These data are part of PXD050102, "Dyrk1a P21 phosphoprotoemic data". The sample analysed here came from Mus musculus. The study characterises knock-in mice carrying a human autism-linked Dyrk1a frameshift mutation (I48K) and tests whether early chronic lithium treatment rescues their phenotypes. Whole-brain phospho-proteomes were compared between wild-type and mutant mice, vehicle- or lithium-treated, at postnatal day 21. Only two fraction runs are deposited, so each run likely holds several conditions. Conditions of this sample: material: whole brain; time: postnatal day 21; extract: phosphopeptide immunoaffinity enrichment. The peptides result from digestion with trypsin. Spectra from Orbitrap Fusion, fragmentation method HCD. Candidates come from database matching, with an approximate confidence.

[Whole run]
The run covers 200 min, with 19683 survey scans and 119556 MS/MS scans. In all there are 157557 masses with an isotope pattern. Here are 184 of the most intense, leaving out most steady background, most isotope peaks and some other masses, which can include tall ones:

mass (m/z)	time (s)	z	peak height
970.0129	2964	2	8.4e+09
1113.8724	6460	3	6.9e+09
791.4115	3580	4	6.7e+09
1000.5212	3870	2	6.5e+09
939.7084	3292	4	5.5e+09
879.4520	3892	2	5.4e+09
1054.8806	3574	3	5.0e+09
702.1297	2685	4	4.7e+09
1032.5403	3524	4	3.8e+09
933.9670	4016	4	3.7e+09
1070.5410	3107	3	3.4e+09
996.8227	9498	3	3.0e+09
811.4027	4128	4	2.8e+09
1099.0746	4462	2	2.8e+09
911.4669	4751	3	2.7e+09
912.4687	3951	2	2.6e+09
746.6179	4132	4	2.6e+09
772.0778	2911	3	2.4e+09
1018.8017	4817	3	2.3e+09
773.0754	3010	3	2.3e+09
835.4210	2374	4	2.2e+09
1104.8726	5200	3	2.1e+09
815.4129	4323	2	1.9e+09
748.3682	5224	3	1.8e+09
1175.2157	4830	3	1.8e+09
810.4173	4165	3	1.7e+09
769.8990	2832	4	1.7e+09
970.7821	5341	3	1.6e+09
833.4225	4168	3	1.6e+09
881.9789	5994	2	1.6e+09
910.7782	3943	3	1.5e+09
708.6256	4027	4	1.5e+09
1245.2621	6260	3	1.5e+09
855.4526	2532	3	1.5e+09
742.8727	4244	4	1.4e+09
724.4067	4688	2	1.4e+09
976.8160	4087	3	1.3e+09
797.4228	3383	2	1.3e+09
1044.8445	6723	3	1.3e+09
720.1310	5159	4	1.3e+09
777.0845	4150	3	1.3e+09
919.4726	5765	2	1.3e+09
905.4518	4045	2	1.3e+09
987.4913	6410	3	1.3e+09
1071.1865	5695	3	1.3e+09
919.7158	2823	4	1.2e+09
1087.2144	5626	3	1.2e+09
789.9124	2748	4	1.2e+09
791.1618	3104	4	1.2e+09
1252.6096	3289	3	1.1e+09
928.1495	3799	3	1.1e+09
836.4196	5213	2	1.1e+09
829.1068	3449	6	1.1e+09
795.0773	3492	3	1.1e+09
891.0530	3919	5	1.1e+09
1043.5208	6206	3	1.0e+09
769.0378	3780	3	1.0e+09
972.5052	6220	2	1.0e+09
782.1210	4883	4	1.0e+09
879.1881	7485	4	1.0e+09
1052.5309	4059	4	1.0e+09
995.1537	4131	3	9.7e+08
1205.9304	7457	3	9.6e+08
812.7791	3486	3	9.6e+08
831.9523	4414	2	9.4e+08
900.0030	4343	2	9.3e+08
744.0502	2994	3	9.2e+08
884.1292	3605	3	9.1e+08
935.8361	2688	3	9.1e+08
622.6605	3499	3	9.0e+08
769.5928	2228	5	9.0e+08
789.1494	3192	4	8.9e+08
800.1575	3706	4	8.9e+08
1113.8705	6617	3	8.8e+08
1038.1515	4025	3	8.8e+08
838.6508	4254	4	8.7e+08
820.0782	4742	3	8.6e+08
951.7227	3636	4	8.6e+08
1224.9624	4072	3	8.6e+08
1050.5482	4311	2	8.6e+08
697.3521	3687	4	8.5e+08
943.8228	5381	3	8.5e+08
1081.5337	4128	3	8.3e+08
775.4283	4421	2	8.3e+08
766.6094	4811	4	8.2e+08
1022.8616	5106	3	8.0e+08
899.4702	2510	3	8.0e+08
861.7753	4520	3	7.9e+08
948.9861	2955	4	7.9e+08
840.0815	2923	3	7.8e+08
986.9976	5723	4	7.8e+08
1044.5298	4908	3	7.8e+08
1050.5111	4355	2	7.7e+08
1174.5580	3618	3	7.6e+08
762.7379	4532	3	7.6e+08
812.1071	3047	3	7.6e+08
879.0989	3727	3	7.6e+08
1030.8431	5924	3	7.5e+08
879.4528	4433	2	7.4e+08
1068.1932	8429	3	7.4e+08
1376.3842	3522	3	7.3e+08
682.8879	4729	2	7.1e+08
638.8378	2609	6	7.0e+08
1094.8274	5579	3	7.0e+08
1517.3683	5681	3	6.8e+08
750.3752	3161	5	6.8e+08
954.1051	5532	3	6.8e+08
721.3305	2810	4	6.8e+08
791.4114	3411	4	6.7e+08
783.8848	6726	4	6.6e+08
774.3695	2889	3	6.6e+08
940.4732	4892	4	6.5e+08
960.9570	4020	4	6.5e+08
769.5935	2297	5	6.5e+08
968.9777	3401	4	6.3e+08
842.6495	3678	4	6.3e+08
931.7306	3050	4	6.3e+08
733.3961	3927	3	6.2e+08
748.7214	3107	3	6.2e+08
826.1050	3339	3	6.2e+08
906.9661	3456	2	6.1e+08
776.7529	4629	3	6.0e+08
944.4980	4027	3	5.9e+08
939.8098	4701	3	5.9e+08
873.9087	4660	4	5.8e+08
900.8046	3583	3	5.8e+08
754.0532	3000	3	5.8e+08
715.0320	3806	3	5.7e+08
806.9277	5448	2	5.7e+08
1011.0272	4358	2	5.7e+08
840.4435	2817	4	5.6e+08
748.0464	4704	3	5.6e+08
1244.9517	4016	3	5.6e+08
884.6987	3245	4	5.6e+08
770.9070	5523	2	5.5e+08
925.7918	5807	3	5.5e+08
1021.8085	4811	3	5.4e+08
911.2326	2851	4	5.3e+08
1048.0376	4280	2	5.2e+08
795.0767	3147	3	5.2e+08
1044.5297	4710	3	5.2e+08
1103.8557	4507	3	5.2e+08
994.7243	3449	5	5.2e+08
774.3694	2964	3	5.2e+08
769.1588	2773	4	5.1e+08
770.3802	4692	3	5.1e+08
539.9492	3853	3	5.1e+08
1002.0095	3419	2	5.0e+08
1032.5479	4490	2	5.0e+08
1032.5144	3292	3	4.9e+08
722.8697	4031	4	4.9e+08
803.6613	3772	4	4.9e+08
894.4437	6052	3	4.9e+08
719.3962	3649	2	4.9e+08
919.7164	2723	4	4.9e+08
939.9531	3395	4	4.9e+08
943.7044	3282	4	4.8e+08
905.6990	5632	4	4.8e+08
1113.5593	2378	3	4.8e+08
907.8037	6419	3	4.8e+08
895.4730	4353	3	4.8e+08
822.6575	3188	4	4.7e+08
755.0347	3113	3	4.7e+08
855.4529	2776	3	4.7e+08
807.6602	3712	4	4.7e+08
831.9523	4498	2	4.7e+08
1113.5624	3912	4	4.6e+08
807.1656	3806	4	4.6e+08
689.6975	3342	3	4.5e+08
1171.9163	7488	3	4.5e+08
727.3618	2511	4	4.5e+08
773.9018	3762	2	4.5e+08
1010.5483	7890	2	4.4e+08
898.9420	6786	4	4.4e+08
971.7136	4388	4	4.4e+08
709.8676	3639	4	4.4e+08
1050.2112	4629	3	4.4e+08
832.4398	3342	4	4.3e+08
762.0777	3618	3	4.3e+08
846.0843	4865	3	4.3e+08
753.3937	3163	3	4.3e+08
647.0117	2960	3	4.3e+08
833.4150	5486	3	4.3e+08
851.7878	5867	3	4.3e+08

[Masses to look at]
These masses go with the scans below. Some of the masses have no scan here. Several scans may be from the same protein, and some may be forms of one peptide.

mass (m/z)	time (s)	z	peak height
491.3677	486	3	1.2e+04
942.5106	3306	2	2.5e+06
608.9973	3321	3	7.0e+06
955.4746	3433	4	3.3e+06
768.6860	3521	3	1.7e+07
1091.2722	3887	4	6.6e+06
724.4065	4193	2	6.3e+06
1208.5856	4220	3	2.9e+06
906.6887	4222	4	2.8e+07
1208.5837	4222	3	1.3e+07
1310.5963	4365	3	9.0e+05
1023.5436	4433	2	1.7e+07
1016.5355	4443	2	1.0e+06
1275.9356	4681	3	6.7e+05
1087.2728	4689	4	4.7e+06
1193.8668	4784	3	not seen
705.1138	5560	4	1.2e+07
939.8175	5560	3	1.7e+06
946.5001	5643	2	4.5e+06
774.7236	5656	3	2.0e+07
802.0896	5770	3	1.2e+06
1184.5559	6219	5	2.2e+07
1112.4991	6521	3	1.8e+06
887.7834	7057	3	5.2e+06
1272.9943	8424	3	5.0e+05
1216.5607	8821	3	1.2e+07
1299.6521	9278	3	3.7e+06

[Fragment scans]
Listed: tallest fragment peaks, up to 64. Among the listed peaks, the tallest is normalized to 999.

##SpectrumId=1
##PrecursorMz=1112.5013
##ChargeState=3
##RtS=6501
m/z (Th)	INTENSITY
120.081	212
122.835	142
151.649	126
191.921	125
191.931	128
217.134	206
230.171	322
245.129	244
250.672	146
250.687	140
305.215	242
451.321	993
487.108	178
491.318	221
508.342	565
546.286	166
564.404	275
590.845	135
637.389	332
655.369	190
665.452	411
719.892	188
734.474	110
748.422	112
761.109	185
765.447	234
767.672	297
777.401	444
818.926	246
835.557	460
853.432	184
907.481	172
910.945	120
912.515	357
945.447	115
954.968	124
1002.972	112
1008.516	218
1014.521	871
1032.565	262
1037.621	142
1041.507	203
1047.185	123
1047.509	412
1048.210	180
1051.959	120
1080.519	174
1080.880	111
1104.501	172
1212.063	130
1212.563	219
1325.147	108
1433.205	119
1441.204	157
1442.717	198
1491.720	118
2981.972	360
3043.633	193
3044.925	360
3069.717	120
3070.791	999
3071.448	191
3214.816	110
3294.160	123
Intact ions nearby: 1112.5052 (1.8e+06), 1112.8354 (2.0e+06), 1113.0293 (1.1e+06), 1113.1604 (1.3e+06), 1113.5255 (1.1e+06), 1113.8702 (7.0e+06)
Assignments: 451.321 (y1), 564.404 (y2), 665.452 (y3), 835.557 (y5), 1037.621 (y7), 590.845 (b6 2+), 655.369 (b7 2+), 719.892 (b8 2+), 777.401 (b9 2+), 818.926 (b10-H3PO4 2+), 305.215 (intact tag)
Matches:
1. [TMTpro]-AK[TMTpro]GGEEEEDT[Phospho]S[Phospho]DS[Phospho]DSDGLTLK[TMTpro] (fairly high)
2. [TMTpro]-AK[TMTpro]GGEEEEDT[Phospho]SDS[Phospho]DS[Phospho]DGLTLK[TMTpro] (very low)
The fragments leave the site open.
Source protein: Death-inducer obliterator 1 (Dido1, Q8C9B9)

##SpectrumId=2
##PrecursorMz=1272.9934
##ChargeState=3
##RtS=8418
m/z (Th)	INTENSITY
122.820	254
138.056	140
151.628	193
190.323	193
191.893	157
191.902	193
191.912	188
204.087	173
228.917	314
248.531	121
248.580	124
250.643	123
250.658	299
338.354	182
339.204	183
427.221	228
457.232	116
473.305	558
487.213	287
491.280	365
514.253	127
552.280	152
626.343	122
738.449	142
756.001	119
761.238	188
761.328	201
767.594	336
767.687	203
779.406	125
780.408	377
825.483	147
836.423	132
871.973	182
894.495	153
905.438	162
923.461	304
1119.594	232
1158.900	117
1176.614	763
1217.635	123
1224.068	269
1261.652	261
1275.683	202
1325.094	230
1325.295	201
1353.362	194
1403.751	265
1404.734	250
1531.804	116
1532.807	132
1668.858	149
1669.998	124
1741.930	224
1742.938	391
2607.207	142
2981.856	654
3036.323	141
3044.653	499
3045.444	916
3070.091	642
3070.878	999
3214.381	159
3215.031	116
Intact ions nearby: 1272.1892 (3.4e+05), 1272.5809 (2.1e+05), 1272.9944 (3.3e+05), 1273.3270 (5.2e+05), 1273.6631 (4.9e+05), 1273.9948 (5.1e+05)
Assignments: 780.408 (y8), 1119.594 (y11), 1176.614 (y12), 1275.683 (y13), 1403.751 (y15), 1531.804 (y16), 1741.930 (y18), 836.423 (b5), 923.461 (b6), 473.305 (b2-H3PO4), 738.449 (b5-H3PO4), 825.483 (b6-H3PO4), 905.438 (b6-H2O), 339.204 (internal-PLQ), 427.221 (internal-PTLD), 457.232 (internal-LDVE), 1532.807 (y16 iso1), 1742.938 (y18 iso1)
Matches:
1. [TMTpro]-VS[Phospho]PPASPTLDVELGAGEAPLQGAVGPELPLGGSHGR (fairly high)
Source protein: E3 ubiquitin-protein ligase SH3RF1 (Sh3rf1, Q69ZI1)

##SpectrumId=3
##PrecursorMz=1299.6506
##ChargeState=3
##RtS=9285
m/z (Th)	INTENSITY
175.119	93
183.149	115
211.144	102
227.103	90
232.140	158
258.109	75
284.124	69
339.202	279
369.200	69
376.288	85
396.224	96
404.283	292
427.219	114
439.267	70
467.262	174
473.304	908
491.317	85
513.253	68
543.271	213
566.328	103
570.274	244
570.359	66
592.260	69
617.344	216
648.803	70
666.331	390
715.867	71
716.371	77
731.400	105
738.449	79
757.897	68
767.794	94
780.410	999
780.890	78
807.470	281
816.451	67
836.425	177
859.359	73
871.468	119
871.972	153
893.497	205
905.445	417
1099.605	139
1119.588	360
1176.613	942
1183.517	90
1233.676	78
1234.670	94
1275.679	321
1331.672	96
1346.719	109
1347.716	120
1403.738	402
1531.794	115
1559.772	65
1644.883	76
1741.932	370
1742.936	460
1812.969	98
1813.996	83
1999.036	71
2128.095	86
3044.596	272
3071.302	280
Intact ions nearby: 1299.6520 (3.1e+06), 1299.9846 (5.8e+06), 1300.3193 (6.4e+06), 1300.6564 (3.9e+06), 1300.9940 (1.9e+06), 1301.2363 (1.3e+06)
Compared with scan 2, the neutral mass is about 79.97 Da heavier. Shared peaks include that scan's b5, y8, y11, y12, y13, y15, y16 and y18.
Assignments: 175.119 (y1), 232.140 (y2), 369.200 (y3), 513.253 (y5), 570.274 (y6), 780.410 (y8), 893.497 (y9), 1119.588 (y11), 1176.613 (y12), 1275.679 (y13), 1346.719 (y14), 1403.738 (y15), 1531.794 (y16), 1644.883 (y17), 1741.932 (y18), 871.468 (y18 2+), 1812.969 (y19), 1999.036 (y21), 404.283 (b1), 836.425 (b5), 666.331 (y7-NH3), 473.304 (b2-H3PO4), 570.359 (b3-H3PO4), 738.449 (b5-H3PO4), 905.445 (b6-H3PO4), 1183.517 (b8-H2O), 1559.772 (b12-H3PO4), 376.288 (a1), 183.149 (internal-PL-CO), 211.144 (internal-PL), 227.103 (internal-PE), 258.109 (internal-AGE), 284.124 (internal-GPE), 339.202 (internal-PLQ), 396.224 (internal-PLQG), 427.219 (internal-PTLD), 467.262 (internal-PLQGA), 566.328 (internal-PLQGAV), 871.972 (y18 2+ iso1), 1347.716 (y14 iso1), 1742.936 (y18 iso1)
Matches:
1. [TMTpro]-VS[Phospho]PPAS[Phospho]PTLDVELGAGEAPLQGAVGPELPLGGSHGR (high)
Source protein: E3 ubiquitin-protein ligase SH3RF1 (Sh3rf1, Q69ZI1)

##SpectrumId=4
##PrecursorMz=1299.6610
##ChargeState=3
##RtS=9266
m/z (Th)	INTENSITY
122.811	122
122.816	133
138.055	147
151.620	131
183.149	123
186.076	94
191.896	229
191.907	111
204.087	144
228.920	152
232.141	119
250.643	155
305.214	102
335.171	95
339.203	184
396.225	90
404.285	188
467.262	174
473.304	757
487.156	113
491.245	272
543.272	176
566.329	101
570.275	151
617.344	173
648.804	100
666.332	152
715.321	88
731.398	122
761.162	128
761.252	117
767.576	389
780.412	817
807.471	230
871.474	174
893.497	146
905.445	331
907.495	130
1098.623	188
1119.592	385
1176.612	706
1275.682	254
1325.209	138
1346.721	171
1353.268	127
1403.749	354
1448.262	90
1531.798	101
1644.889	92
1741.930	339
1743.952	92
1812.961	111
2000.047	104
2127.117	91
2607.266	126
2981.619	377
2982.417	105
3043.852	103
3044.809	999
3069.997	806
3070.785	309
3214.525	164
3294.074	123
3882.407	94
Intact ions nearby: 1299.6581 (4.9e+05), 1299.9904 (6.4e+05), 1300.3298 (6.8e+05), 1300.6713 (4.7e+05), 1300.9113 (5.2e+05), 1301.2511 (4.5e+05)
Same precursor as scan 3 and at about the same time. Recurring here: that scan's y13, y14, y15, y16, y17, y18, y18 2+ and y19.
Assignments: 232.141 (y2), 570.275 (y6), 780.412 (y8), 893.497 (y9), 1119.592 (y11), 1176.612 (y12), 1275.682 (y13), 1346.721 (y14), 1403.749 (y15), 1531.798 (y16), 1644.889 (y17), 1741.930 (y18), 871.474 (y18 2+), 1812.961 (y19), 2127.117 (y23), 404.285 (b1), 666.332 (y7-NH3), 473.304 (b2-H3PO4), 905.445 (b6-H3PO4), 339.203 (internal-PLQ), 396.225 (internal-PLQG), 467.262 (internal-PLQGA), 566.329 (internal-PLQGAV), 305.214 (intact tag)
Matches:
1. [TMTpro]-VS[Phospho]PPAS[Phospho]PTLDVELGAGEAPLQGAVGPELPLGGSHGR (fairly high)
Source protein: E3 ubiquitin-protein ligase SH3RF1 (Sh3rf1, Q69ZI1)

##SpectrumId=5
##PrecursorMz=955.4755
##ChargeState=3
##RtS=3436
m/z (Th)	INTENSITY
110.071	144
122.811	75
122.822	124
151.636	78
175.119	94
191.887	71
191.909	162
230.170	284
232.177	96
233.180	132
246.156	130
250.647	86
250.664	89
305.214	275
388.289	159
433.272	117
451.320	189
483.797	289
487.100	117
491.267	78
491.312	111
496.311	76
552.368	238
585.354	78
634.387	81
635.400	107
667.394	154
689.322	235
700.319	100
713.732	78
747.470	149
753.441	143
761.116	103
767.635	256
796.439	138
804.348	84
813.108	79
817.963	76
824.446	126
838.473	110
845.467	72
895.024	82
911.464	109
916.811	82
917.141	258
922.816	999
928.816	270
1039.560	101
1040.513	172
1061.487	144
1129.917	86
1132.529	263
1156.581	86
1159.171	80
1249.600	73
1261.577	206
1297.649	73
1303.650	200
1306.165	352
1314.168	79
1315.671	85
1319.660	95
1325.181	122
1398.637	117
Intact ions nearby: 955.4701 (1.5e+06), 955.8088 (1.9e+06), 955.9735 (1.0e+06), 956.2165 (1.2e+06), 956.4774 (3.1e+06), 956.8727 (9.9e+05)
Assignments: 175.119 (y1), 246.156 (y2), 689.322 (y6), 804.348 (y7), 1061.487 (y10), 1132.529 (y11), 1261.577 (y12), 1398.637 (y13), 433.272 (b1), 496.311 (b4-H3PO4 2+), 634.387 (b6-H3PO4 2+), 753.441 (b8-H3PO4 2+), 817.963 (b9-H3PO4 2+), 1039.560 (b14-H3PO4 2+), 922.816 (parent-H3PO4 3+), 110.071 (imm H), 305.214 (intact tag)
Matches:
1. [TMTpro]-QK[TMTpro]GS[Phospho]YLTHEASGLDEQGEAR (high)
Source protein: Cell adhesion molecule 4 (Cadm4, Q8R464)

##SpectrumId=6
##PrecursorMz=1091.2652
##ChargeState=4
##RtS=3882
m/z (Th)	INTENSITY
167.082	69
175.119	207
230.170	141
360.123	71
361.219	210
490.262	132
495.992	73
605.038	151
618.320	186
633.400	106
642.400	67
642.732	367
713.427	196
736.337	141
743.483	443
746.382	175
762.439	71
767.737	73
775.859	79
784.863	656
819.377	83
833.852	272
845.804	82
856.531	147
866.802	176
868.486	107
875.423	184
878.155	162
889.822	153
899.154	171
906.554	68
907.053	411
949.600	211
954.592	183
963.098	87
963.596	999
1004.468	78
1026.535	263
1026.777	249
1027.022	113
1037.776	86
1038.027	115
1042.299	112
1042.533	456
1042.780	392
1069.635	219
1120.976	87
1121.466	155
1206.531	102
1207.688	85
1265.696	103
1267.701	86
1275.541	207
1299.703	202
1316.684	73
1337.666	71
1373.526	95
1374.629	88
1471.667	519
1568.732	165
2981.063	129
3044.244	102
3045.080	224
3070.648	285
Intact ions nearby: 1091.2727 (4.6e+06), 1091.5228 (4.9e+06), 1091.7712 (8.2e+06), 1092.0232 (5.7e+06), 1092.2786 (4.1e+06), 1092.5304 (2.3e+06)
Assignments: 175.119 (y1), 361.219 (y3), 490.262 (y4), 618.320 (y5), 746.382 (y6), 875.423 (y7), 1004.468 (y8), 1206.531 (y10), 1373.526 (y11), 833.852 (y14 2+), 743.483 (b5 2+), 495.992 (b5 3+), 856.531 (b7 2+), 907.053 (b8 2+), 605.038 (b8 3+), 963.596 (b9 2+), 642.732 (b9 3+), 1069.635 (b11 2+), 713.427 (b11 3+), 762.439 (b12 3+), 1275.541 (y11-H3PO4), 1471.667 (y13-H3PO4), 736.337 (y13-H3PO4 2+), 1568.732 (y14-H3PO4), 784.863 (y14-H3PO4 2+), 954.592 (b9-H2O 2+), 1299.703 (b15-H3PO4 2+), 360.123 (internal-PDM[Oxidation])
Matches:
1. [TMTpro]-K[TMTpro]NTTK[TMTpro]PETIPDM[Oxidation]EDS[Phospho]PPVS[Phospho]DSEEQQESVR (fairly high)
2. [TMTpro]-K[TMTpro]NTTK[TMTpro]PETIPDM[Oxidation]EDS[Phospho]PPVSDS[Phospho]EEQQESVR (very low)
The fragments leave the site open.
Source protein: Death-inducer obliterator 1 (Dido1, Q8C9B9)

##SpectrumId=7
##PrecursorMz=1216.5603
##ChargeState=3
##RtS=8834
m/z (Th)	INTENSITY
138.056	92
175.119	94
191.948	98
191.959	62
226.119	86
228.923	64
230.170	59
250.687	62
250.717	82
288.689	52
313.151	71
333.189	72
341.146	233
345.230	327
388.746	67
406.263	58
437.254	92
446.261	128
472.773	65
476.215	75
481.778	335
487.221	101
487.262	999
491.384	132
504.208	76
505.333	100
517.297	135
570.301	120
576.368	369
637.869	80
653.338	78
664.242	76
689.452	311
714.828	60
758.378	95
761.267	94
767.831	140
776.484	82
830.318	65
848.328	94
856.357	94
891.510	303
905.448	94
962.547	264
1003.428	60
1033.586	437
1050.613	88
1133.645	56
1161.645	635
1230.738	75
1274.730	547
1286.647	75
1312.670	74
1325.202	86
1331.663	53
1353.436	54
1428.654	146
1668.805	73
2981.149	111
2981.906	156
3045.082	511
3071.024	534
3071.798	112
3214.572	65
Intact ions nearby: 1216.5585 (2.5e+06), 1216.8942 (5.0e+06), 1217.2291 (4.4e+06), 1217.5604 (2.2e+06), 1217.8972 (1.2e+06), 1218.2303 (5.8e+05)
Assignments: 175.119 (y1), 333.189 (y3), 487.262 (y5), 856.357 (y8), 1003.428 (y9), 1428.654 (y14), 714.828 (y14 2+), 406.263 (b1), 505.333 (b2), 576.368 (b3), 689.452 (b4), 776.484 (b5), 891.510 (b6), 962.547 (b7), 1033.586 (b8), 1161.645 (b9), 1274.730 (b10), 570.301 (y6-H3PO4), 758.378 (y8-H3PO4), 905.448 (y9-H3PO4), 1133.645 (a9), 226.119 (internal-PQ), 313.151 (internal-PGGT), 341.146 (internal-PQD), 504.208 (internal-PQDY), 664.242 (internal-PQDYC[Carbamidomethyl])
Matches:
1. [TMTpro]-TVAISDAAQLPQDYC[Carbamidomethyl]TT[Phospho]PGGTLFSTT[Phospho]PGGTR (medium)
2. [TMTpro]-TVAISDAAQLPQDY[Phospho]C[Carbamidomethyl]TTPGGTLFSTT[Phospho]PGGTR (very low)
3. [TMTpro]-TVAISDAAQLPQDYC[Carbamidomethyl]T[Phospho]TPGGTLFSTT[Phospho]PGGTR (very low)
The fragments leave the site open.
Source protein: Eukaryotic translation initiation factor 4E-binding protein 2 (Eif4ebp2, P70445)

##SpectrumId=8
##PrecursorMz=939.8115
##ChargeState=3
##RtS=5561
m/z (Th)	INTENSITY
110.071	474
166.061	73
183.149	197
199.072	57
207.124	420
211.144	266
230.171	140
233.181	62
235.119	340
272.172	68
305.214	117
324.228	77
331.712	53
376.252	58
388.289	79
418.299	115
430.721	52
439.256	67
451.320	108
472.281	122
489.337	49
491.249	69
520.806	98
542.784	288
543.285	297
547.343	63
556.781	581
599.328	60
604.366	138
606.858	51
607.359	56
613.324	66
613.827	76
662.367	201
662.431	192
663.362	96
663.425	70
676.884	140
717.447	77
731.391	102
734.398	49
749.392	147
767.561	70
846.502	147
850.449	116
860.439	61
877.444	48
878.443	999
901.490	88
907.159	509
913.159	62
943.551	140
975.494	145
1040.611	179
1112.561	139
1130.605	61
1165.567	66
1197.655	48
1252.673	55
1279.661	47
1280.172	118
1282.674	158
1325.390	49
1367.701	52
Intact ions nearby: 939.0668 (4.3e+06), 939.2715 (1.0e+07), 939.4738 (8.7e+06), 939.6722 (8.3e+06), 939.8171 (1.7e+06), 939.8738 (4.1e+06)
Assignments: 272.172 (y2), 606.858 (y7 2+), 376.252 (b1), 489.337 (b2), 604.366 (b3), 717.447 (b4), 1252.673 (b9), 1367.701 (b10), 676.884 (y9-H3PO4 2+), 734.398 (y10-H3PO4 2+), 907.159 (parent-H3PO4 3+), 110.071 (imm H), 305.214 (intact tag), 607.359 (y7 2+ iso1)
Matches:
1. [TMTpro]-ALDIYSAVDDAS[Phospho]HEK[TMTpro]ELPR (fairly high)
Source protein: Cocaine- and amphetamine-regulated transcript protein (Cartpt, P56388)

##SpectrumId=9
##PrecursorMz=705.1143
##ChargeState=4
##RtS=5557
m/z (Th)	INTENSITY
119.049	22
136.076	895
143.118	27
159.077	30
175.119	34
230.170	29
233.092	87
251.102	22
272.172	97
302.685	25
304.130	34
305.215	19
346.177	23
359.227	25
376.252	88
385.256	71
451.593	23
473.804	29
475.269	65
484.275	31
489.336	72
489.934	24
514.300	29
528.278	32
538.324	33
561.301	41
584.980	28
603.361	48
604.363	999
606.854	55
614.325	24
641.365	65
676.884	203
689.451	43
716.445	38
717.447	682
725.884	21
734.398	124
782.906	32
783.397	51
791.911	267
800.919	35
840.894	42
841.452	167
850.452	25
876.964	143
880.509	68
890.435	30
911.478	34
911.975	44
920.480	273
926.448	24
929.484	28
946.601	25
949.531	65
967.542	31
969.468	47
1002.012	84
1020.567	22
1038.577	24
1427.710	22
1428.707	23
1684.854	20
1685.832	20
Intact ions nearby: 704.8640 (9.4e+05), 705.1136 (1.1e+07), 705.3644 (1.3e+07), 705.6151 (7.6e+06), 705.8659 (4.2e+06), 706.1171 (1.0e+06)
Same neutral mass as scan 8, in a different charge state and at about the same time. The peaks in common include scan 8's b1, b2, b3, b4, y2 and y7 2+.
Assignments: 175.119 (y1), 272.172 (y2), 385.256 (y3), 514.300 (y4), 946.601 (y5), 473.804 (y5 2+), 538.324 (y6 2+), 606.854 (y7 2+), 840.894 (y11 2+), 890.435 (y12 2+), 969.468 (y14 2+), 376.252 (b1), 489.336 (b2), 604.363 (b3), 717.447 (b4), 880.509 (b5), 967.542 (b6), 1038.577 (b7), 641.365 (y8-H3PO4 2+), 676.884 (y9-H3PO4 2+), 734.398 (y10-H3PO4 2+), 791.911 (y11-H3PO4 2+), 841.452 (y12-H3PO4 2+), 876.964 (y13-H3PO4 2+), 920.480 (y14-H3PO4 2+), 1002.012 (y15-H3PO4 2+), 949.531 (b6-H2O), 1020.567 (b7-H2O), 689.451 (a4), 159.077 (internal-SA), 233.092 (internal-YS-H2O), 251.102 (internal-YS), 136.076 (imm Y), 305.215 (intact tag)
Matches:
1. [TMTpro]-ALDIYSAVDDAS[Phospho]HEK[TMTpro]ELPR (high)
Source protein: Cocaine- and amphetamine-regulated transcript protein (Cartpt, P56388)

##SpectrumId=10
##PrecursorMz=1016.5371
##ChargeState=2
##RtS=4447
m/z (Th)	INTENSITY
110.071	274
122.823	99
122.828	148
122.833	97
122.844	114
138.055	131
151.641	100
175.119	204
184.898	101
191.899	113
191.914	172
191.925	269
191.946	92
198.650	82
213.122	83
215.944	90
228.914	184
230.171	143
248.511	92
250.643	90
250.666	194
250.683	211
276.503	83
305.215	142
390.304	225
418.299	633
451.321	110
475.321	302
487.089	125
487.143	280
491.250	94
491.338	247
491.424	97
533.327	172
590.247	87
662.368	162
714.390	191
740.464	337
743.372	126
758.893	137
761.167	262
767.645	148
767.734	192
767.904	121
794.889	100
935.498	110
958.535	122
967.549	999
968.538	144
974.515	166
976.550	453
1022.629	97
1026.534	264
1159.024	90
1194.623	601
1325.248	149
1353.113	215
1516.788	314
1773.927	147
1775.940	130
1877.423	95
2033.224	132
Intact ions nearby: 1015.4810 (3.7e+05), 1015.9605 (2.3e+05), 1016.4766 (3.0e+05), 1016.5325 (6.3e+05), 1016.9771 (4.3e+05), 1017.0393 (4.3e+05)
Assignments: 175.119 (y1), 714.390 (y6), 1026.534 (y9), 1194.623 (y11), 418.299 (b1), 475.321 (b2), 935.498 (b6), 1516.788 (y15-H3PO4), 758.893 (y15-H3PO4 2+), 740.464 (b5-H3PO4), 390.304 (a1), 967.549 (parent-H3PO4 2+), 305.215 (intact tag)
Matches:
1. [TMTpro]-LGPVS[Phospho]PAPSQPNSQIR (fairly high)
Source protein: Death-inducer obliterator 1 (Dido1, Q8C9B9)

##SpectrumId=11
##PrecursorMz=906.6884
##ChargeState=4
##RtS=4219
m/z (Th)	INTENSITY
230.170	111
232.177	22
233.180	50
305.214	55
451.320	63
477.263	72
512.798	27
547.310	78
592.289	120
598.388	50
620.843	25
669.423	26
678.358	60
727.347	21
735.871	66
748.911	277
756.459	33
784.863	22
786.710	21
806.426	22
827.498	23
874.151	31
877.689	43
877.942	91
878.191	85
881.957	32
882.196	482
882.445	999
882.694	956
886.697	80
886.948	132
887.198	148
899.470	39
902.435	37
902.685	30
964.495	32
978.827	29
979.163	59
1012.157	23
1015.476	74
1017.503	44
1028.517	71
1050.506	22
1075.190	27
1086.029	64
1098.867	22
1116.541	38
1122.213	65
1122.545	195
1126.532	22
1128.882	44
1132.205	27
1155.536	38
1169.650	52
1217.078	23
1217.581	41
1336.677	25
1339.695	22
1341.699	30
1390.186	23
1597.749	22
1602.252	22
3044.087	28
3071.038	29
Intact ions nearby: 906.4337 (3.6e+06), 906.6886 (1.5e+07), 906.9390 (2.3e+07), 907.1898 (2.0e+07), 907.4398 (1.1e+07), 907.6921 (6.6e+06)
Assignments: 451.320 (y1), 598.388 (y2), 669.423 (y3), 756.459 (y4), 827.498 (y5), 1169.650 (y9), 748.911 (y12 2+), 806.426 (y13 2+), 899.470 (y15 2+), 1028.517 (y17 2+), 1086.029 (y18 2+), 1217.078 (y20 2+), 477.263 (b2), 592.289 (b3), 512.798 (b4 2+), 727.347 (b7 2+), 784.863 (b8 2+), 547.310 (b5-H3PO4 2+), 620.843 (b6-H3PO4 2+), 678.358 (b7-H3PO4 2+), 735.871 (b8-H3PO4 2+), 1015.476 (b13-H3PO4 2+), 882.196 (parent-H3PO4 4+), 902.435 (parent-NH3 4+), 305.214 (intact tag), 882.445 (parent-H3PO4 4+ iso1), 882.694 (parent-H3PO4 4+ iso2), 902.685 (parent-NH3 4+ iso1), 1217.581 (y20 2+ iso1)
Matches:
1. [TMTpro]-GDDK[TMTpro]S[Phospho]FDDEESVDGNRPSSAASAFK[TMTpro] (high)
Source protein: Isoform 3 of CLIP-associating protein 2 (Clasp2, Q8BRT1-6)

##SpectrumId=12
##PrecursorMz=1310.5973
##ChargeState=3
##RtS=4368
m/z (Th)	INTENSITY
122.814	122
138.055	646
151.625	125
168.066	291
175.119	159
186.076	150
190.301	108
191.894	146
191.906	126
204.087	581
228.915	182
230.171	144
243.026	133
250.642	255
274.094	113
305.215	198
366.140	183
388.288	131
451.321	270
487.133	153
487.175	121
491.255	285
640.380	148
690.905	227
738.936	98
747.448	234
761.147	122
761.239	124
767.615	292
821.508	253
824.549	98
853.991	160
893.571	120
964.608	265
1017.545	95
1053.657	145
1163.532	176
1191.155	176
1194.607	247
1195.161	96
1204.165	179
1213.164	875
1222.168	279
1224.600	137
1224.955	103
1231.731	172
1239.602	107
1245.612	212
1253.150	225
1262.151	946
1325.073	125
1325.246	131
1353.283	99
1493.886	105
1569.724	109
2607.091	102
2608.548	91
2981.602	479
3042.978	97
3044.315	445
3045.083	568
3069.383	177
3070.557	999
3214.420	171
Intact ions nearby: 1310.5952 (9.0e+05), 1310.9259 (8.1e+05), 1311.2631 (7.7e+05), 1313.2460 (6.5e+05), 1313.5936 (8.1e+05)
Assignments: 175.119 (y1), 1053.657 (b4), 640.380 (b6 2+), 690.905 (b7 2+), 1493.886 (b8), 747.448 (b8 2+), 738.936 (b8-NH3 2+), 305.215 (intact tag)
Matches:
1. [TMTpro]-NTTK[TMTpro]PETIPDM[Oxidation]EDS[Phospho]PPVSDSEEQQES[Phospho]VR (very low)
2. [TMTpro]-NTTK[TMTpro]PETIPDM[Oxidation]EDSPPVSDS[Phospho]EEQQES[Phospho]VR (very low)
3. [TMTpro]-NTTK[TMTpro]PETIPDM[Oxidation]EDS[Phospho]PPVSDS[Phospho]EEQQESVR (very low)
4. [TMTpro]-NTTK[TMTpro]PETIPDM[Oxidation]EDS[Phospho]PPVS[Phospho]DSEEQQESVR (very low)
The fragments leave the site open.
Source protein: Death-inducer obliterator 1 (Dido1, Q8C9B9), if the peptide is right

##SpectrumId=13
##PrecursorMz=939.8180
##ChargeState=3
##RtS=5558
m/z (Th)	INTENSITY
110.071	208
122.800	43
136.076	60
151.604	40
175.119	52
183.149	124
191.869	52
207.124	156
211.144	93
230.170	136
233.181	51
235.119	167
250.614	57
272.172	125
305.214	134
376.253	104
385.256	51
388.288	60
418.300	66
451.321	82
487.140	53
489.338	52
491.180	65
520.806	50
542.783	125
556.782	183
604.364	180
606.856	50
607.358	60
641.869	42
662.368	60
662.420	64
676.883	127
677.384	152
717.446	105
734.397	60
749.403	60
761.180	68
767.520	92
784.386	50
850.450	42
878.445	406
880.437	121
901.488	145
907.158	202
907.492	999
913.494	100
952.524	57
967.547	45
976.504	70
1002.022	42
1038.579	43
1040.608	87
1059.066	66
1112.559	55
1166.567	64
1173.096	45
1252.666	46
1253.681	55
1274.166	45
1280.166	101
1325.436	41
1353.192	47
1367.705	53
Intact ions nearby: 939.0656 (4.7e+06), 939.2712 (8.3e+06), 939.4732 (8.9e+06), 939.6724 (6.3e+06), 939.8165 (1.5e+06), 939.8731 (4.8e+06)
The same neutral mass as scan 9, at another charge and at about the same time. Shared peaks include scan 9's b3, b4, b6, b7, y1, y2, y3 and y7 2+.
Assignments: 175.119 (y1), 272.172 (y2), 385.256 (y3), 606.856 (y7 2+), 376.253 (b1), 489.338 (b2), 604.364 (b3), 717.446 (b4), 967.547 (b6), 1038.579 (b7), 1252.666 (b9), 1367.705 (b10), 676.883 (y9-H3PO4 2+), 734.397 (y10-H3PO4 2+), 1002.022 (y15-H3PO4 2+), 907.158 (parent-H3PO4 3+), 110.071 (imm H), 136.076 (imm Y), 305.214 (intact tag), 607.358 (y7 2+ iso1), 677.384 (y9-H3PO4 2+ iso1)
Matches:
1. [TMTpro]-ALDIYSAVDDAS[Phospho]HEK[TMTpro]ELPR (high)
Source protein: Cocaine- and amphetamine-regulated transcript protein (Cartpt, P56388)

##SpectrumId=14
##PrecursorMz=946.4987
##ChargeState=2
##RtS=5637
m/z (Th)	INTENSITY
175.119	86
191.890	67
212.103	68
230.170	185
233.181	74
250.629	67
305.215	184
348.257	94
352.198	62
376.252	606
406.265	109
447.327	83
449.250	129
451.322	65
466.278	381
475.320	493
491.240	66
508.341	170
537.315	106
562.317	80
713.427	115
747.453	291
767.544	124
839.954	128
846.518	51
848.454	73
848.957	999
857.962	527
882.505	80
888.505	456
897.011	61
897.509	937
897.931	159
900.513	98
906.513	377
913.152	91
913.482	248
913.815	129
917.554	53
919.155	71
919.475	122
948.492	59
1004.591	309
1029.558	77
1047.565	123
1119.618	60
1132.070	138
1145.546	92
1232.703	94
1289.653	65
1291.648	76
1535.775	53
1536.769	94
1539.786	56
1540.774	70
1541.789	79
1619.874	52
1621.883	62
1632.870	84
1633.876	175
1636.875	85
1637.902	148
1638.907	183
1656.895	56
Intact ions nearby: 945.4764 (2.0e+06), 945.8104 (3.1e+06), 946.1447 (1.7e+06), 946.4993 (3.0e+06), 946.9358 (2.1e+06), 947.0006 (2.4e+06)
Assignments: 175.119 (y1), 466.278 (y4), 537.315 (y5), 747.453 (y7), 846.518 (y8), 917.554 (y9), 1004.591 (y10), 1119.618 (y11), 1232.703 (y12), 406.265 (b1), 1145.546 (b8), 352.198 (y3-NH3), 449.250 (y4-NH3), 562.317 (b3-H3PO4), 948.492 (b7-H3PO4), 1047.565 (b8-H3PO4), 897.509 (parent-H3PO4 2+), 305.215 (intact tag)
Matches:
1. [TMTpro]-TSS[Phospho]LDSAVPIAPPPR (low)
2. [TMTpro]-TS[Phospho]SLDSAVPIAPPPR (low)
The fragments leave the site open.
Source protein: E3 ubiquitin-protein ligase SH3RF1 (Sh3rf1, Q69ZI1)

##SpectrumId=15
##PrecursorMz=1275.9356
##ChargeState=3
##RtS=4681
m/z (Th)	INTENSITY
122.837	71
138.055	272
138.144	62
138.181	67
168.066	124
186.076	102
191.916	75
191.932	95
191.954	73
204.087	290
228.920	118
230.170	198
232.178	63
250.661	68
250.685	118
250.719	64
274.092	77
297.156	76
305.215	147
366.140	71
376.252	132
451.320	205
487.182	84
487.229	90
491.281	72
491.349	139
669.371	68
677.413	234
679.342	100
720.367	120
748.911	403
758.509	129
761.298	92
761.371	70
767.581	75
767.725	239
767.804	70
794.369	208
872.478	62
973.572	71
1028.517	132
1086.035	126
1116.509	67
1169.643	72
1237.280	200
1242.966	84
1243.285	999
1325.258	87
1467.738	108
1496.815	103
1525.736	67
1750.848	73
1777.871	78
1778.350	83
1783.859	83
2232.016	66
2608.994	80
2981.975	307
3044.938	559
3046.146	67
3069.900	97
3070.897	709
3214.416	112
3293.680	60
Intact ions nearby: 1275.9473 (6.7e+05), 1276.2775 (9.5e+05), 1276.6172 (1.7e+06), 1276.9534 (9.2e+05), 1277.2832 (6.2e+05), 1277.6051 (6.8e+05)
Against scan 11, the neutral mass is about 202.06 Da heavier. The peaks in common include that scan's y1, y9, y12 2+, y17 2+ and y18 2+. Moved by the same mass: that scan's b3 to 794.369 (b5 here).
Assignments: 451.320 (y1), 1169.643 (y9), 1496.815 (y12), 748.911 (y12 2+), 1028.517 (y17 2+), 1086.035 (y18 2+), 376.252 (b1), 679.342 (b4), 794.369 (b5), 1467.738 (y22-H3PO4 2+), 2232.016 (b15-H3PO4), 1116.509 (b15-H3PO4 2+), 1243.285 (parent-H3PO4 3+), 305.215 (intact tag)
Matches:
1. [TMTpro]-AMGDDK[TMTpro]S[Phospho]FDDEESVDGNRPSSAASAFK[TMTpro] (fairly high)
Source protein: Isoform 3 of CLIP-associating protein 2 (Clasp2, Q8BRT1-6)

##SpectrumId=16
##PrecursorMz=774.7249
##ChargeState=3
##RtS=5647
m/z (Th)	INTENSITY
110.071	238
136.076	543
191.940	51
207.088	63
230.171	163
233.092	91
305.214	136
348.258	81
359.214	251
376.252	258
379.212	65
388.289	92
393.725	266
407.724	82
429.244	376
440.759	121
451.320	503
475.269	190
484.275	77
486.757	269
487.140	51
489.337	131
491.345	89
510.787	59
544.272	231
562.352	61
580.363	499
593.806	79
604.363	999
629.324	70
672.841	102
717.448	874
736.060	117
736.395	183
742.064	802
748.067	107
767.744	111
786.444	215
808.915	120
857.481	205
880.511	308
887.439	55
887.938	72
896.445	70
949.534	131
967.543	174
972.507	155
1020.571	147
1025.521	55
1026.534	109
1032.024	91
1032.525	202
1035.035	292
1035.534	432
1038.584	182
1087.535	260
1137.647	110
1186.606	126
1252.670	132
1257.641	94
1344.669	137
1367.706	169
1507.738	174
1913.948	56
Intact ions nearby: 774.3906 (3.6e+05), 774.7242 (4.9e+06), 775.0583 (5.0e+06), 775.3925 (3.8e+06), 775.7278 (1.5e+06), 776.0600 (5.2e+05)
Compared with scan 8, the neutral mass is about 495.26 Da lighter. The peaks in common include scan 8's b1, b2, b3, b4, b9 and b10.
Assignments: 451.320 (y1), 580.363 (y2), 359.214 (y3 2+), 376.252 (b1), 489.337 (b2), 604.363 (b3), 717.448 (b4), 880.511 (b5), 967.543 (b6), 1038.584 (b7), 1137.647 (b8), 1252.670 (b9), 1367.706 (b10), 562.352 (y2-H2O), 786.444 (y4-H3PO4), 393.725 (y4-H3PO4 2+), 857.481 (y5-H3PO4), 429.244 (y5-H3PO4 2+), 972.507 (y6-H3PO4), 486.757 (y6-H3PO4 2+), 1087.535 (y7-H3PO4), 544.272 (y7-H3PO4 2+), 1186.606 (y8-H3PO4), 593.806 (y8-H3PO4 2+), 1257.641 (y9-H3PO4), 629.324 (y9-H3PO4 2+), 1344.669 (y10-H3PO4), 672.841 (y10-H3PO4 2+), 949.534 (b6-H2O), 1020.571 (b7-H2O), 887.439 (b14-H3PO4 2+), 348.258 (a1), 742.064 (parent-H3PO4 3+), 110.071 (imm H), 136.076 (imm Y), 305.214 (intact tag), 887.938 (b14-H3PO4 2+ iso1)
Matches:
1. [TMTpro]-ALDIYSAVDDAS[Phospho]HEK[TMTpro] (high)
Source protein: Cocaine- and amphetamine-regulated transcript protein (Cartpt, P56388)

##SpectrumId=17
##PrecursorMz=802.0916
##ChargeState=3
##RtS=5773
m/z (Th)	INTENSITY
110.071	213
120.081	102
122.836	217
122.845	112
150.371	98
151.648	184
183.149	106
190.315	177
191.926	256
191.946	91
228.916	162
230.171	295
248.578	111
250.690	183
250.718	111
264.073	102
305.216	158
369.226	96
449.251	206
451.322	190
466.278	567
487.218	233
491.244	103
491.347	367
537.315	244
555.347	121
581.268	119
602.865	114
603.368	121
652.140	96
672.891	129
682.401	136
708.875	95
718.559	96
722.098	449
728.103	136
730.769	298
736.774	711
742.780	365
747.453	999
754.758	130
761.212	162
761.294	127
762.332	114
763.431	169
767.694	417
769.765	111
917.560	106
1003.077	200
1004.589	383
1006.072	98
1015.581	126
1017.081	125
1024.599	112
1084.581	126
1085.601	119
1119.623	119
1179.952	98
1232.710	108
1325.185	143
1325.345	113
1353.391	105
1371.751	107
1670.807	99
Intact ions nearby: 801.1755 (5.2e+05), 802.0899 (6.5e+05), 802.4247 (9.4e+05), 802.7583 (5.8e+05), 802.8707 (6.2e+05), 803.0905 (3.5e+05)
Assignments: 369.226 (y3), 466.278 (y4), 537.315 (y5), 747.453 (y7), 917.560 (y9), 1004.589 (y10), 1119.623 (y11), 1232.710 (y12), 449.251 (y4-NH3), 305.216 (intact tag)
Matches:
1. [TMTpro]-K[TMTpro]TS[Phospho]S[Phospho]LDSAVPIAPPPR (low)
2. [TMTpro]-K[TMTpro]T[Phospho]SS[Phospho]LDSAVPIAPPPR (very low)
3. [TMTpro]-K[TMTpro]T[Phospho]S[Phospho]SLDSAVPIAPPPR (very low)
The fragments leave the site open.
Source protein: E3 ubiquitin-protein ligase SH3RF1 (Sh3rf1, Q69ZI1)

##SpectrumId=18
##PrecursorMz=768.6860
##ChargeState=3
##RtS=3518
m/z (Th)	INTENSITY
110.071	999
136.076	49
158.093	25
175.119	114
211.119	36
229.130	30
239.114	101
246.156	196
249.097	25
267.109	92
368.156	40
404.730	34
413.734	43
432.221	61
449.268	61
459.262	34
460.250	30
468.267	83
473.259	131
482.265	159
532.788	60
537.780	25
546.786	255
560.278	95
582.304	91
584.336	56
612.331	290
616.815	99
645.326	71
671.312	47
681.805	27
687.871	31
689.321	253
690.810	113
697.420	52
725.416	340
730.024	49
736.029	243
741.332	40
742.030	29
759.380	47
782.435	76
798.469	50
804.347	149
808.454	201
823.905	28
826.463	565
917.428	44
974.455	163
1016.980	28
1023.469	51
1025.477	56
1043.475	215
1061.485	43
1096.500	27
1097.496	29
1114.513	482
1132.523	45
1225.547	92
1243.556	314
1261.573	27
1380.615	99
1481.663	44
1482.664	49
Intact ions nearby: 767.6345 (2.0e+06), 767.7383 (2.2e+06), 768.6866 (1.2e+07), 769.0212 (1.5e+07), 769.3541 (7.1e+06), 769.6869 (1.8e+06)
Compared with scan 5, the neutral mass is about 560.37 Da lighter. The peaks in common include that scan's y1, y2, y6 and y7.
Assignments: 175.119 (y1), 246.156 (y2), 432.221 (y4), 560.278 (y5), 689.321 (y6), 804.347 (y7), 917.428 (y8), 974.455 (y9), 449.268 (b2), 612.331 (b3), 725.416 (b4), 826.463 (b5), 482.265 (b6 2+), 546.786 (b7 2+), 582.304 (b8 2+), 158.093 (y1-NH3), 229.130 (y2-NH3), 671.312 (y6-H2O), 1043.475 (y10-H3PO4), 1114.513 (y11-H3PO4), 1243.556 (y12-H3PO4), 1380.615 (y13-H3PO4), 690.810 (y13-H3PO4 2+), 1481.663 (y14-H3PO4), 741.332 (y14-H3PO4 2+), 808.454 (b5-H2O), 473.259 (b6-H2O 2+), 537.780 (b7-H2O 2+), 616.815 (b9-H3PO4 2+), 645.326 (b10-H3PO4 2+), 759.380 (b12-H3PO4 2+), 823.905 (b13-H3PO4 2+), 584.336 (a3), 697.420 (a4), 798.469 (a5), 736.029 (parent-H3PO4 3+), 211.119 (internal-TH-CO), 239.114 (internal-TH), 249.097 (internal-HE-H2O), 267.109 (internal-HE), 368.156 (internal-THE), 110.071 (imm H), 136.076 (imm Y), 1482.664 (y14-H3PO4 iso1)
Matches:
1. [TMTpro]-GSYLTHEAS[Phospho]GLDEQGEAR (high)
Source protein: Cell adhesion molecule 4 (Cadm4, Q8R464)

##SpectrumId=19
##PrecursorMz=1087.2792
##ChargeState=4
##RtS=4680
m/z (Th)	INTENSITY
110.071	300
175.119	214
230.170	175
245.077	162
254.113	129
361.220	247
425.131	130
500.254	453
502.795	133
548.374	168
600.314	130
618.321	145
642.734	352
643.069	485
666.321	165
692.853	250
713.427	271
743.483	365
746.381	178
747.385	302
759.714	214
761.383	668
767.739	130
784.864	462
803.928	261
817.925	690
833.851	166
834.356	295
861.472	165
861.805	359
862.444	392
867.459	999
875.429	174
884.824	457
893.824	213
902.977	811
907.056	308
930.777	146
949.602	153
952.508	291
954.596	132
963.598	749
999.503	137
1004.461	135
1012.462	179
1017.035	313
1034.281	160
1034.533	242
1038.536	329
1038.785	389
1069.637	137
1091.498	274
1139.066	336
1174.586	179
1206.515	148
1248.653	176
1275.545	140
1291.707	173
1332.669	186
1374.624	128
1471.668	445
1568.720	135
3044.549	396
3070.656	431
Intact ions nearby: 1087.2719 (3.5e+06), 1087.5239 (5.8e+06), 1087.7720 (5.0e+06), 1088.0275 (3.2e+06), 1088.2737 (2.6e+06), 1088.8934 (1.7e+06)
Against scan 6, this peptide measures about 15.94 Da lighter. Shared peaks include that scan's y1, y3, y5, y6, y7, y8, y10 and y14 2+.
Assignments: 175.119 (y1), 361.220 (y3), 618.321 (y5), 746.381 (y6), 875.429 (y7), 1004.461 (y8), 1091.498 (y9), 1206.515 (y10), 833.851 (y14 2+), 743.483 (b5 2+), 907.056 (b8 2+), 963.598 (b9 2+), 642.734 (b9 3+), 1069.637 (b11 2+), 713.427 (b11 3+), 600.314 (y5-H2O), 1275.545 (y11-H3PO4), 1374.624 (y12-H3PO4), 1471.668 (y13-H3PO4), 1568.720 (y14-H3PO4), 784.864 (y14-H3PO4 2+), 954.596 (b9-H2O 2+), 1291.707 (b15-H3PO4 2+), 643.069 (b9 3+ iso1), 834.356 (y14 2+ iso1)
Matches:
1. [TMTpro]-K[TMTpro]NTTK[TMTpro]PETIPDMEDS[Phospho]PPVS[Phospho]DSEEQQESVR (high)
Source protein: Death-inducer obliterator 1 (Dido1, Q8C9B9)

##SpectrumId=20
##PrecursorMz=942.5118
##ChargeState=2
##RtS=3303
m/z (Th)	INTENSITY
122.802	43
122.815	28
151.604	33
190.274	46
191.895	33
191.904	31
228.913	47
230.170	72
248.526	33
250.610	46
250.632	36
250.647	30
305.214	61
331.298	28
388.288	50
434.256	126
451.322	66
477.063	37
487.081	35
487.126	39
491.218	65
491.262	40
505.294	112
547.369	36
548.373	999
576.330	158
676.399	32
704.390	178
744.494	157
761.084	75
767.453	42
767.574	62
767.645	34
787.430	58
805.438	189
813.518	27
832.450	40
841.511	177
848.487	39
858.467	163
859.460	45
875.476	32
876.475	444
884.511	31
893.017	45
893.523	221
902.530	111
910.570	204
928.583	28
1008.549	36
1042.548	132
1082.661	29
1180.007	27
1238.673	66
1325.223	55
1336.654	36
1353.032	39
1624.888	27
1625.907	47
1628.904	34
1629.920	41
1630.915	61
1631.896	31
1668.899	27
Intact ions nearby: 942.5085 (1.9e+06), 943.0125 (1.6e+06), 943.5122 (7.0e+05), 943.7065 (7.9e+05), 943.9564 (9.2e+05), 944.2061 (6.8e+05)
Assignments: 451.322 (y1), 548.373 (y2), 744.494 (y4), 1008.549 (y6), 434.256 (b1), 505.294 (b2), 576.330 (b3), 704.390 (b4), 805.438 (b5), 876.475 (b6), 1336.654 (b10), 813.518 (y5-H3PO4), 910.570 (y6-H3PO4), 1082.661 (y8-H3PO4), 787.430 (b5-H2O), 858.467 (b6-H2O), 1042.548 (b8-H3PO4), 1238.673 (b10-H3PO4), 676.399 (a4), 893.523 (parent-H3PO4 2+), 305.214 (intact tag)
Matches:
1. [TMTpro]-EAAQTAPS[Phospho]PVPK[TMTpro] (high)
Source protein: G1/S-specific cyclin-D3 (Ccnd3, P30282)

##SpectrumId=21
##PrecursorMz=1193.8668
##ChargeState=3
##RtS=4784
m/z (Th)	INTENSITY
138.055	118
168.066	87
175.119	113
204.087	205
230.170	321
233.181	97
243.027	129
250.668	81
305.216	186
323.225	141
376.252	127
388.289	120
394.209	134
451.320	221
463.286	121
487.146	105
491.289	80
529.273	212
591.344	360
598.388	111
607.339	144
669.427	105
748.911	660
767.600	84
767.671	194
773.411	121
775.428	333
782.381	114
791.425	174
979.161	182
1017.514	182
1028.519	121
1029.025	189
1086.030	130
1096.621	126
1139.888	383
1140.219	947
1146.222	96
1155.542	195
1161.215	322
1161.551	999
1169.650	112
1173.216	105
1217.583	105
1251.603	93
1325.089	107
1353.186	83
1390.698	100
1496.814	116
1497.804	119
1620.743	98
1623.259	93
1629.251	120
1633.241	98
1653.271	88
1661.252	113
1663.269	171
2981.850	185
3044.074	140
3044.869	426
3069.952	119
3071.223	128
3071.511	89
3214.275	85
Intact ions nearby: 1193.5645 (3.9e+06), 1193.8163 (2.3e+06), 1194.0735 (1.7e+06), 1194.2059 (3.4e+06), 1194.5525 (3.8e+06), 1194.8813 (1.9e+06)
Relative to scan 15, this peptide measures about 246.21 Da lighter. Shared peaks include that scan's y1, y9, y12, y12 2+, y17 2+ and y18 2+.
Assignments: 451.320 (y1), 598.388 (y2), 669.427 (y3), 1169.650 (y9), 1496.814 (y12), 748.911 (y12 2+), 1028.519 (y17 2+), 1086.030 (y18 2+), 1161.215 (parent-H3PO4 3+), 305.216 (intact tag), 1029.025 (y17 2+ iso1), 1161.551 (parent-H3PO4 3+ iso1)
Matches:
1. [Acetyl]-AM[Oxidation]GDDK[TMTpro]S[Phospho]FDDEESVDGNRPSSAASAFK[TMTpro] (fairly high)
Source protein: Isoform 3 of CLIP-associating protein 2 (Clasp2, Q8BRT1-6)

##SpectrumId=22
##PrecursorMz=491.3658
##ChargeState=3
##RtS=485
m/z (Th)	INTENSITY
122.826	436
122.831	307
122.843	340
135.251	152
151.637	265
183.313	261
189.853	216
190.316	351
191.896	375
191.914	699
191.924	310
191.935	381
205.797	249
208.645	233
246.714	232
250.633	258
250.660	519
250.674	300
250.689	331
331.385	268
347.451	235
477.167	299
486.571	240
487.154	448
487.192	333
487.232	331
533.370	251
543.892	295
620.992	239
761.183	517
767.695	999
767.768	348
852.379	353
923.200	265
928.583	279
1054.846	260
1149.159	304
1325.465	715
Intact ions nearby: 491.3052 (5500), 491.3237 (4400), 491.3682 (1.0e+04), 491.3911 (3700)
Assignments: nothing assigned
Matches: unidentified

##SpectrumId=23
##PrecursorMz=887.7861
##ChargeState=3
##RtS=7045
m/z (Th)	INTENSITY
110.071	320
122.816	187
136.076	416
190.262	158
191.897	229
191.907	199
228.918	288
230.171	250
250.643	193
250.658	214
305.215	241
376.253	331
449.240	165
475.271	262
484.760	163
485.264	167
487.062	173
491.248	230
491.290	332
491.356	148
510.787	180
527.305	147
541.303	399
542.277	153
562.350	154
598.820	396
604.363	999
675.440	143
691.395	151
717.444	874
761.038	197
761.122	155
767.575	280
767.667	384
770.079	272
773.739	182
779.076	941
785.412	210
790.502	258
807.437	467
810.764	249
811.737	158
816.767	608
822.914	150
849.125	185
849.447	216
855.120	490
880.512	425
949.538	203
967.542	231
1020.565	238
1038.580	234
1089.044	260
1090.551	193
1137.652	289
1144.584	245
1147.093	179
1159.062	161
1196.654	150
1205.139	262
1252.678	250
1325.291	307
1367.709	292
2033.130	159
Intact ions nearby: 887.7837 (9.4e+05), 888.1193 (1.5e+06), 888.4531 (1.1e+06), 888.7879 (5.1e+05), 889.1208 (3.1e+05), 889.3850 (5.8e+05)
Against scan 8, the neutral mass is about 156.08 Da lighter. Recurring here: scan 8's b1, b3, b4, b9 and b10.
Assignments: 790.502 (y4), 376.253 (b1), 604.363 (b3), 717.444 (b4), 880.512 (b5), 967.542 (b6), 1038.580 (b7), 1137.652 (b8), 1252.678 (b9), 1367.709 (b10), 1196.654 (y8-H3PO4), 949.538 (b6-H2O), 1020.565 (b7-H2O), 822.914 (b13-H3PO4 2+), 855.120 (parent-H3PO4 3+), 675.440 (internal-K[TMTpro]EL), 691.395 (internal-EK[TMTpro]E), 110.071 (imm H), 136.076 (imm Y), 305.215 (intact tag)
Matches:
1. [TMTpro]-ALDIYSAVDDAS[Phospho]HEK[TMTpro]ELP (high)
Source protein: Cocaine- and amphetamine-regulated transcript protein (Cartpt, P56388)

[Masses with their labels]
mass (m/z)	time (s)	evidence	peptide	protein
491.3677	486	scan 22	unlabelled	-
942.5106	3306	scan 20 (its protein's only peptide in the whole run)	[TMTpro]-EAAQTAPS[Phospho]PVPK[TMTpro]	Ccnd3 (rests on one peptide)
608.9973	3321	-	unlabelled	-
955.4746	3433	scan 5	[TMTpro]-QK[TMTpro]GS[Phospho]YLTHEASGLDEQGEAR	Cadm4
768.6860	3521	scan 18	[TMTpro]-GSYLTHEAS[Phospho]GLDEQGEAR	Cadm4
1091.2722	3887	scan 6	[TMTpro]-K[TMTpro]NTTK[TMTpro]PETIPDM[Oxidation]EDS[Phospho]PPVS[Phospho]DSEEQQESVR (site uncertain)	Dido1
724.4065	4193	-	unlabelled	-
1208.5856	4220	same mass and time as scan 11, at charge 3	[TMTpro]-GDDK[TMTpro]S[Phospho]FDDEESVDGNRPSSAASAFK[TMTpro]	Clasp2
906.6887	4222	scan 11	[TMTpro]-GDDK[TMTpro]S[Phospho]FDDEESVDGNRPSSAASAFK[TMTpro]	Clasp2
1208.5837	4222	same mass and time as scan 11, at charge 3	[TMTpro]-GDDK[TMTpro]S[Phospho]FDDEESVDGNRPSSAASAFK[TMTpro]	Clasp2
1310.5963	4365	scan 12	[TMTpro]-NTTK[TMTpro]PETIPDM[Oxidation]EDS[Phospho]PPVSDSEEQQES[Phospho]VR (only a guess)	Dido1, if the peptide is right
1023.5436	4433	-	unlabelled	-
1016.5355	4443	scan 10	[TMTpro]-LGPVS[Phospho]PAPSQPNSQIR	Dido1
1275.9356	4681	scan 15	[TMTpro]-AMGDDK[TMTpro]S[Phospho]FDDEESVDGNRPSSAASAFK[TMTpro]	Clasp2
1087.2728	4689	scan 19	[TMTpro]-K[TMTpro]NTTK[TMTpro]PETIPDMEDS[Phospho]PPVS[Phospho]DSEEQQESVR	Dido1
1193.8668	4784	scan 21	[Acetyl]-AM[Oxidation]GDDK[TMTpro]S[Phospho]FDDEESVDGNRPSSAASAFK[TMTpro]	Clasp2
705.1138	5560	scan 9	[TMTpro]-ALDIYSAVDDAS[Phospho]HEK[TMTpro]ELPR	Cartpt
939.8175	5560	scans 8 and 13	[TMTpro]-ALDIYSAVDDAS[Phospho]HEK[TMTpro]ELPR	Cartpt
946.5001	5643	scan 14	[TMTpro]-TSS[Phospho]LDSAVPIAPPPR (site uncertain)	Sh3rf1
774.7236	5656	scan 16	[TMTpro]-ALDIYSAVDDAS[Phospho]HEK[TMTpro]	Cartpt
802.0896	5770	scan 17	[TMTpro]-K[TMTpro]TS[Phospho]S[Phospho]LDSAVPIAPPPR (site uncertain)	Sh3rf1
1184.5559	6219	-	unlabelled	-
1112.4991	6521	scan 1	[TMTpro]-AK[TMTpro]GGEEEEDT[Phospho]S[Phospho]DS[Phospho]DSDGLTLK[TMTpro] (site uncertain)	Dido1
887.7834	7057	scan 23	[TMTpro]-ALDIYSAVDDAS[Phospho]HEK[TMTpro]ELP	Cartpt
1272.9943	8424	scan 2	[TMTpro]-VS[Phospho]PPASPTLDVELGAGEAPLQGAVGPELPLGGSHGR	Sh3rf1
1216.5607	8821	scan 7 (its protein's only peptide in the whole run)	[TMTpro]-TVAISDAAQLPQDYC[Carbamidomethyl]TT[Phospho]PGGTLFSTT[Phospho]PGGTR (site uncertain)	Eif4ebp2 (rests on one peptide)
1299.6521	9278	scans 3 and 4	[TMTpro]-VS[Phospho]PPAS[Phospho]PTLDVELGAGEAPLQGAVGPELPLGGSHGR	Sh3rf1

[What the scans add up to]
- Scans 1, 6, 10 and 19: 3 peptides of Death-inducer obliterator 1 (Dido1, Q8C9B9). These scans cover residues 139-159, 653-668 and 788-816 of its 2256 residues. Scan 12 may belong here too.
- Scans 2, 3, 4, 14 and 17: 3 peptides of E3 ubiquitin-protein ligase SH3RF1 (Sh3rf1, Q69ZI1). These scans cover residues 740-775 and 802-817 of its 892 residues.
- Scans 5 and 18: 2 peptides of Cell adhesion molecule 4 (Cadm4, Q8R464). These scans cover residues 351-370 of its 388 residues.
- Scans 8, 9, 13, 16 and 23: 3 peptides of Cocaine- and amphetamine-regulated transcript protein (Cartpt, P56388). These scans cover residues 37-55 of its 129 residues.
- Scans 11, 15 and 21: 2 peptides of Isoform 3 of CLIP-associating protein 2 (Clasp2, Q8BRT1-6). These scans cover residues 2-28 of its 167 residues.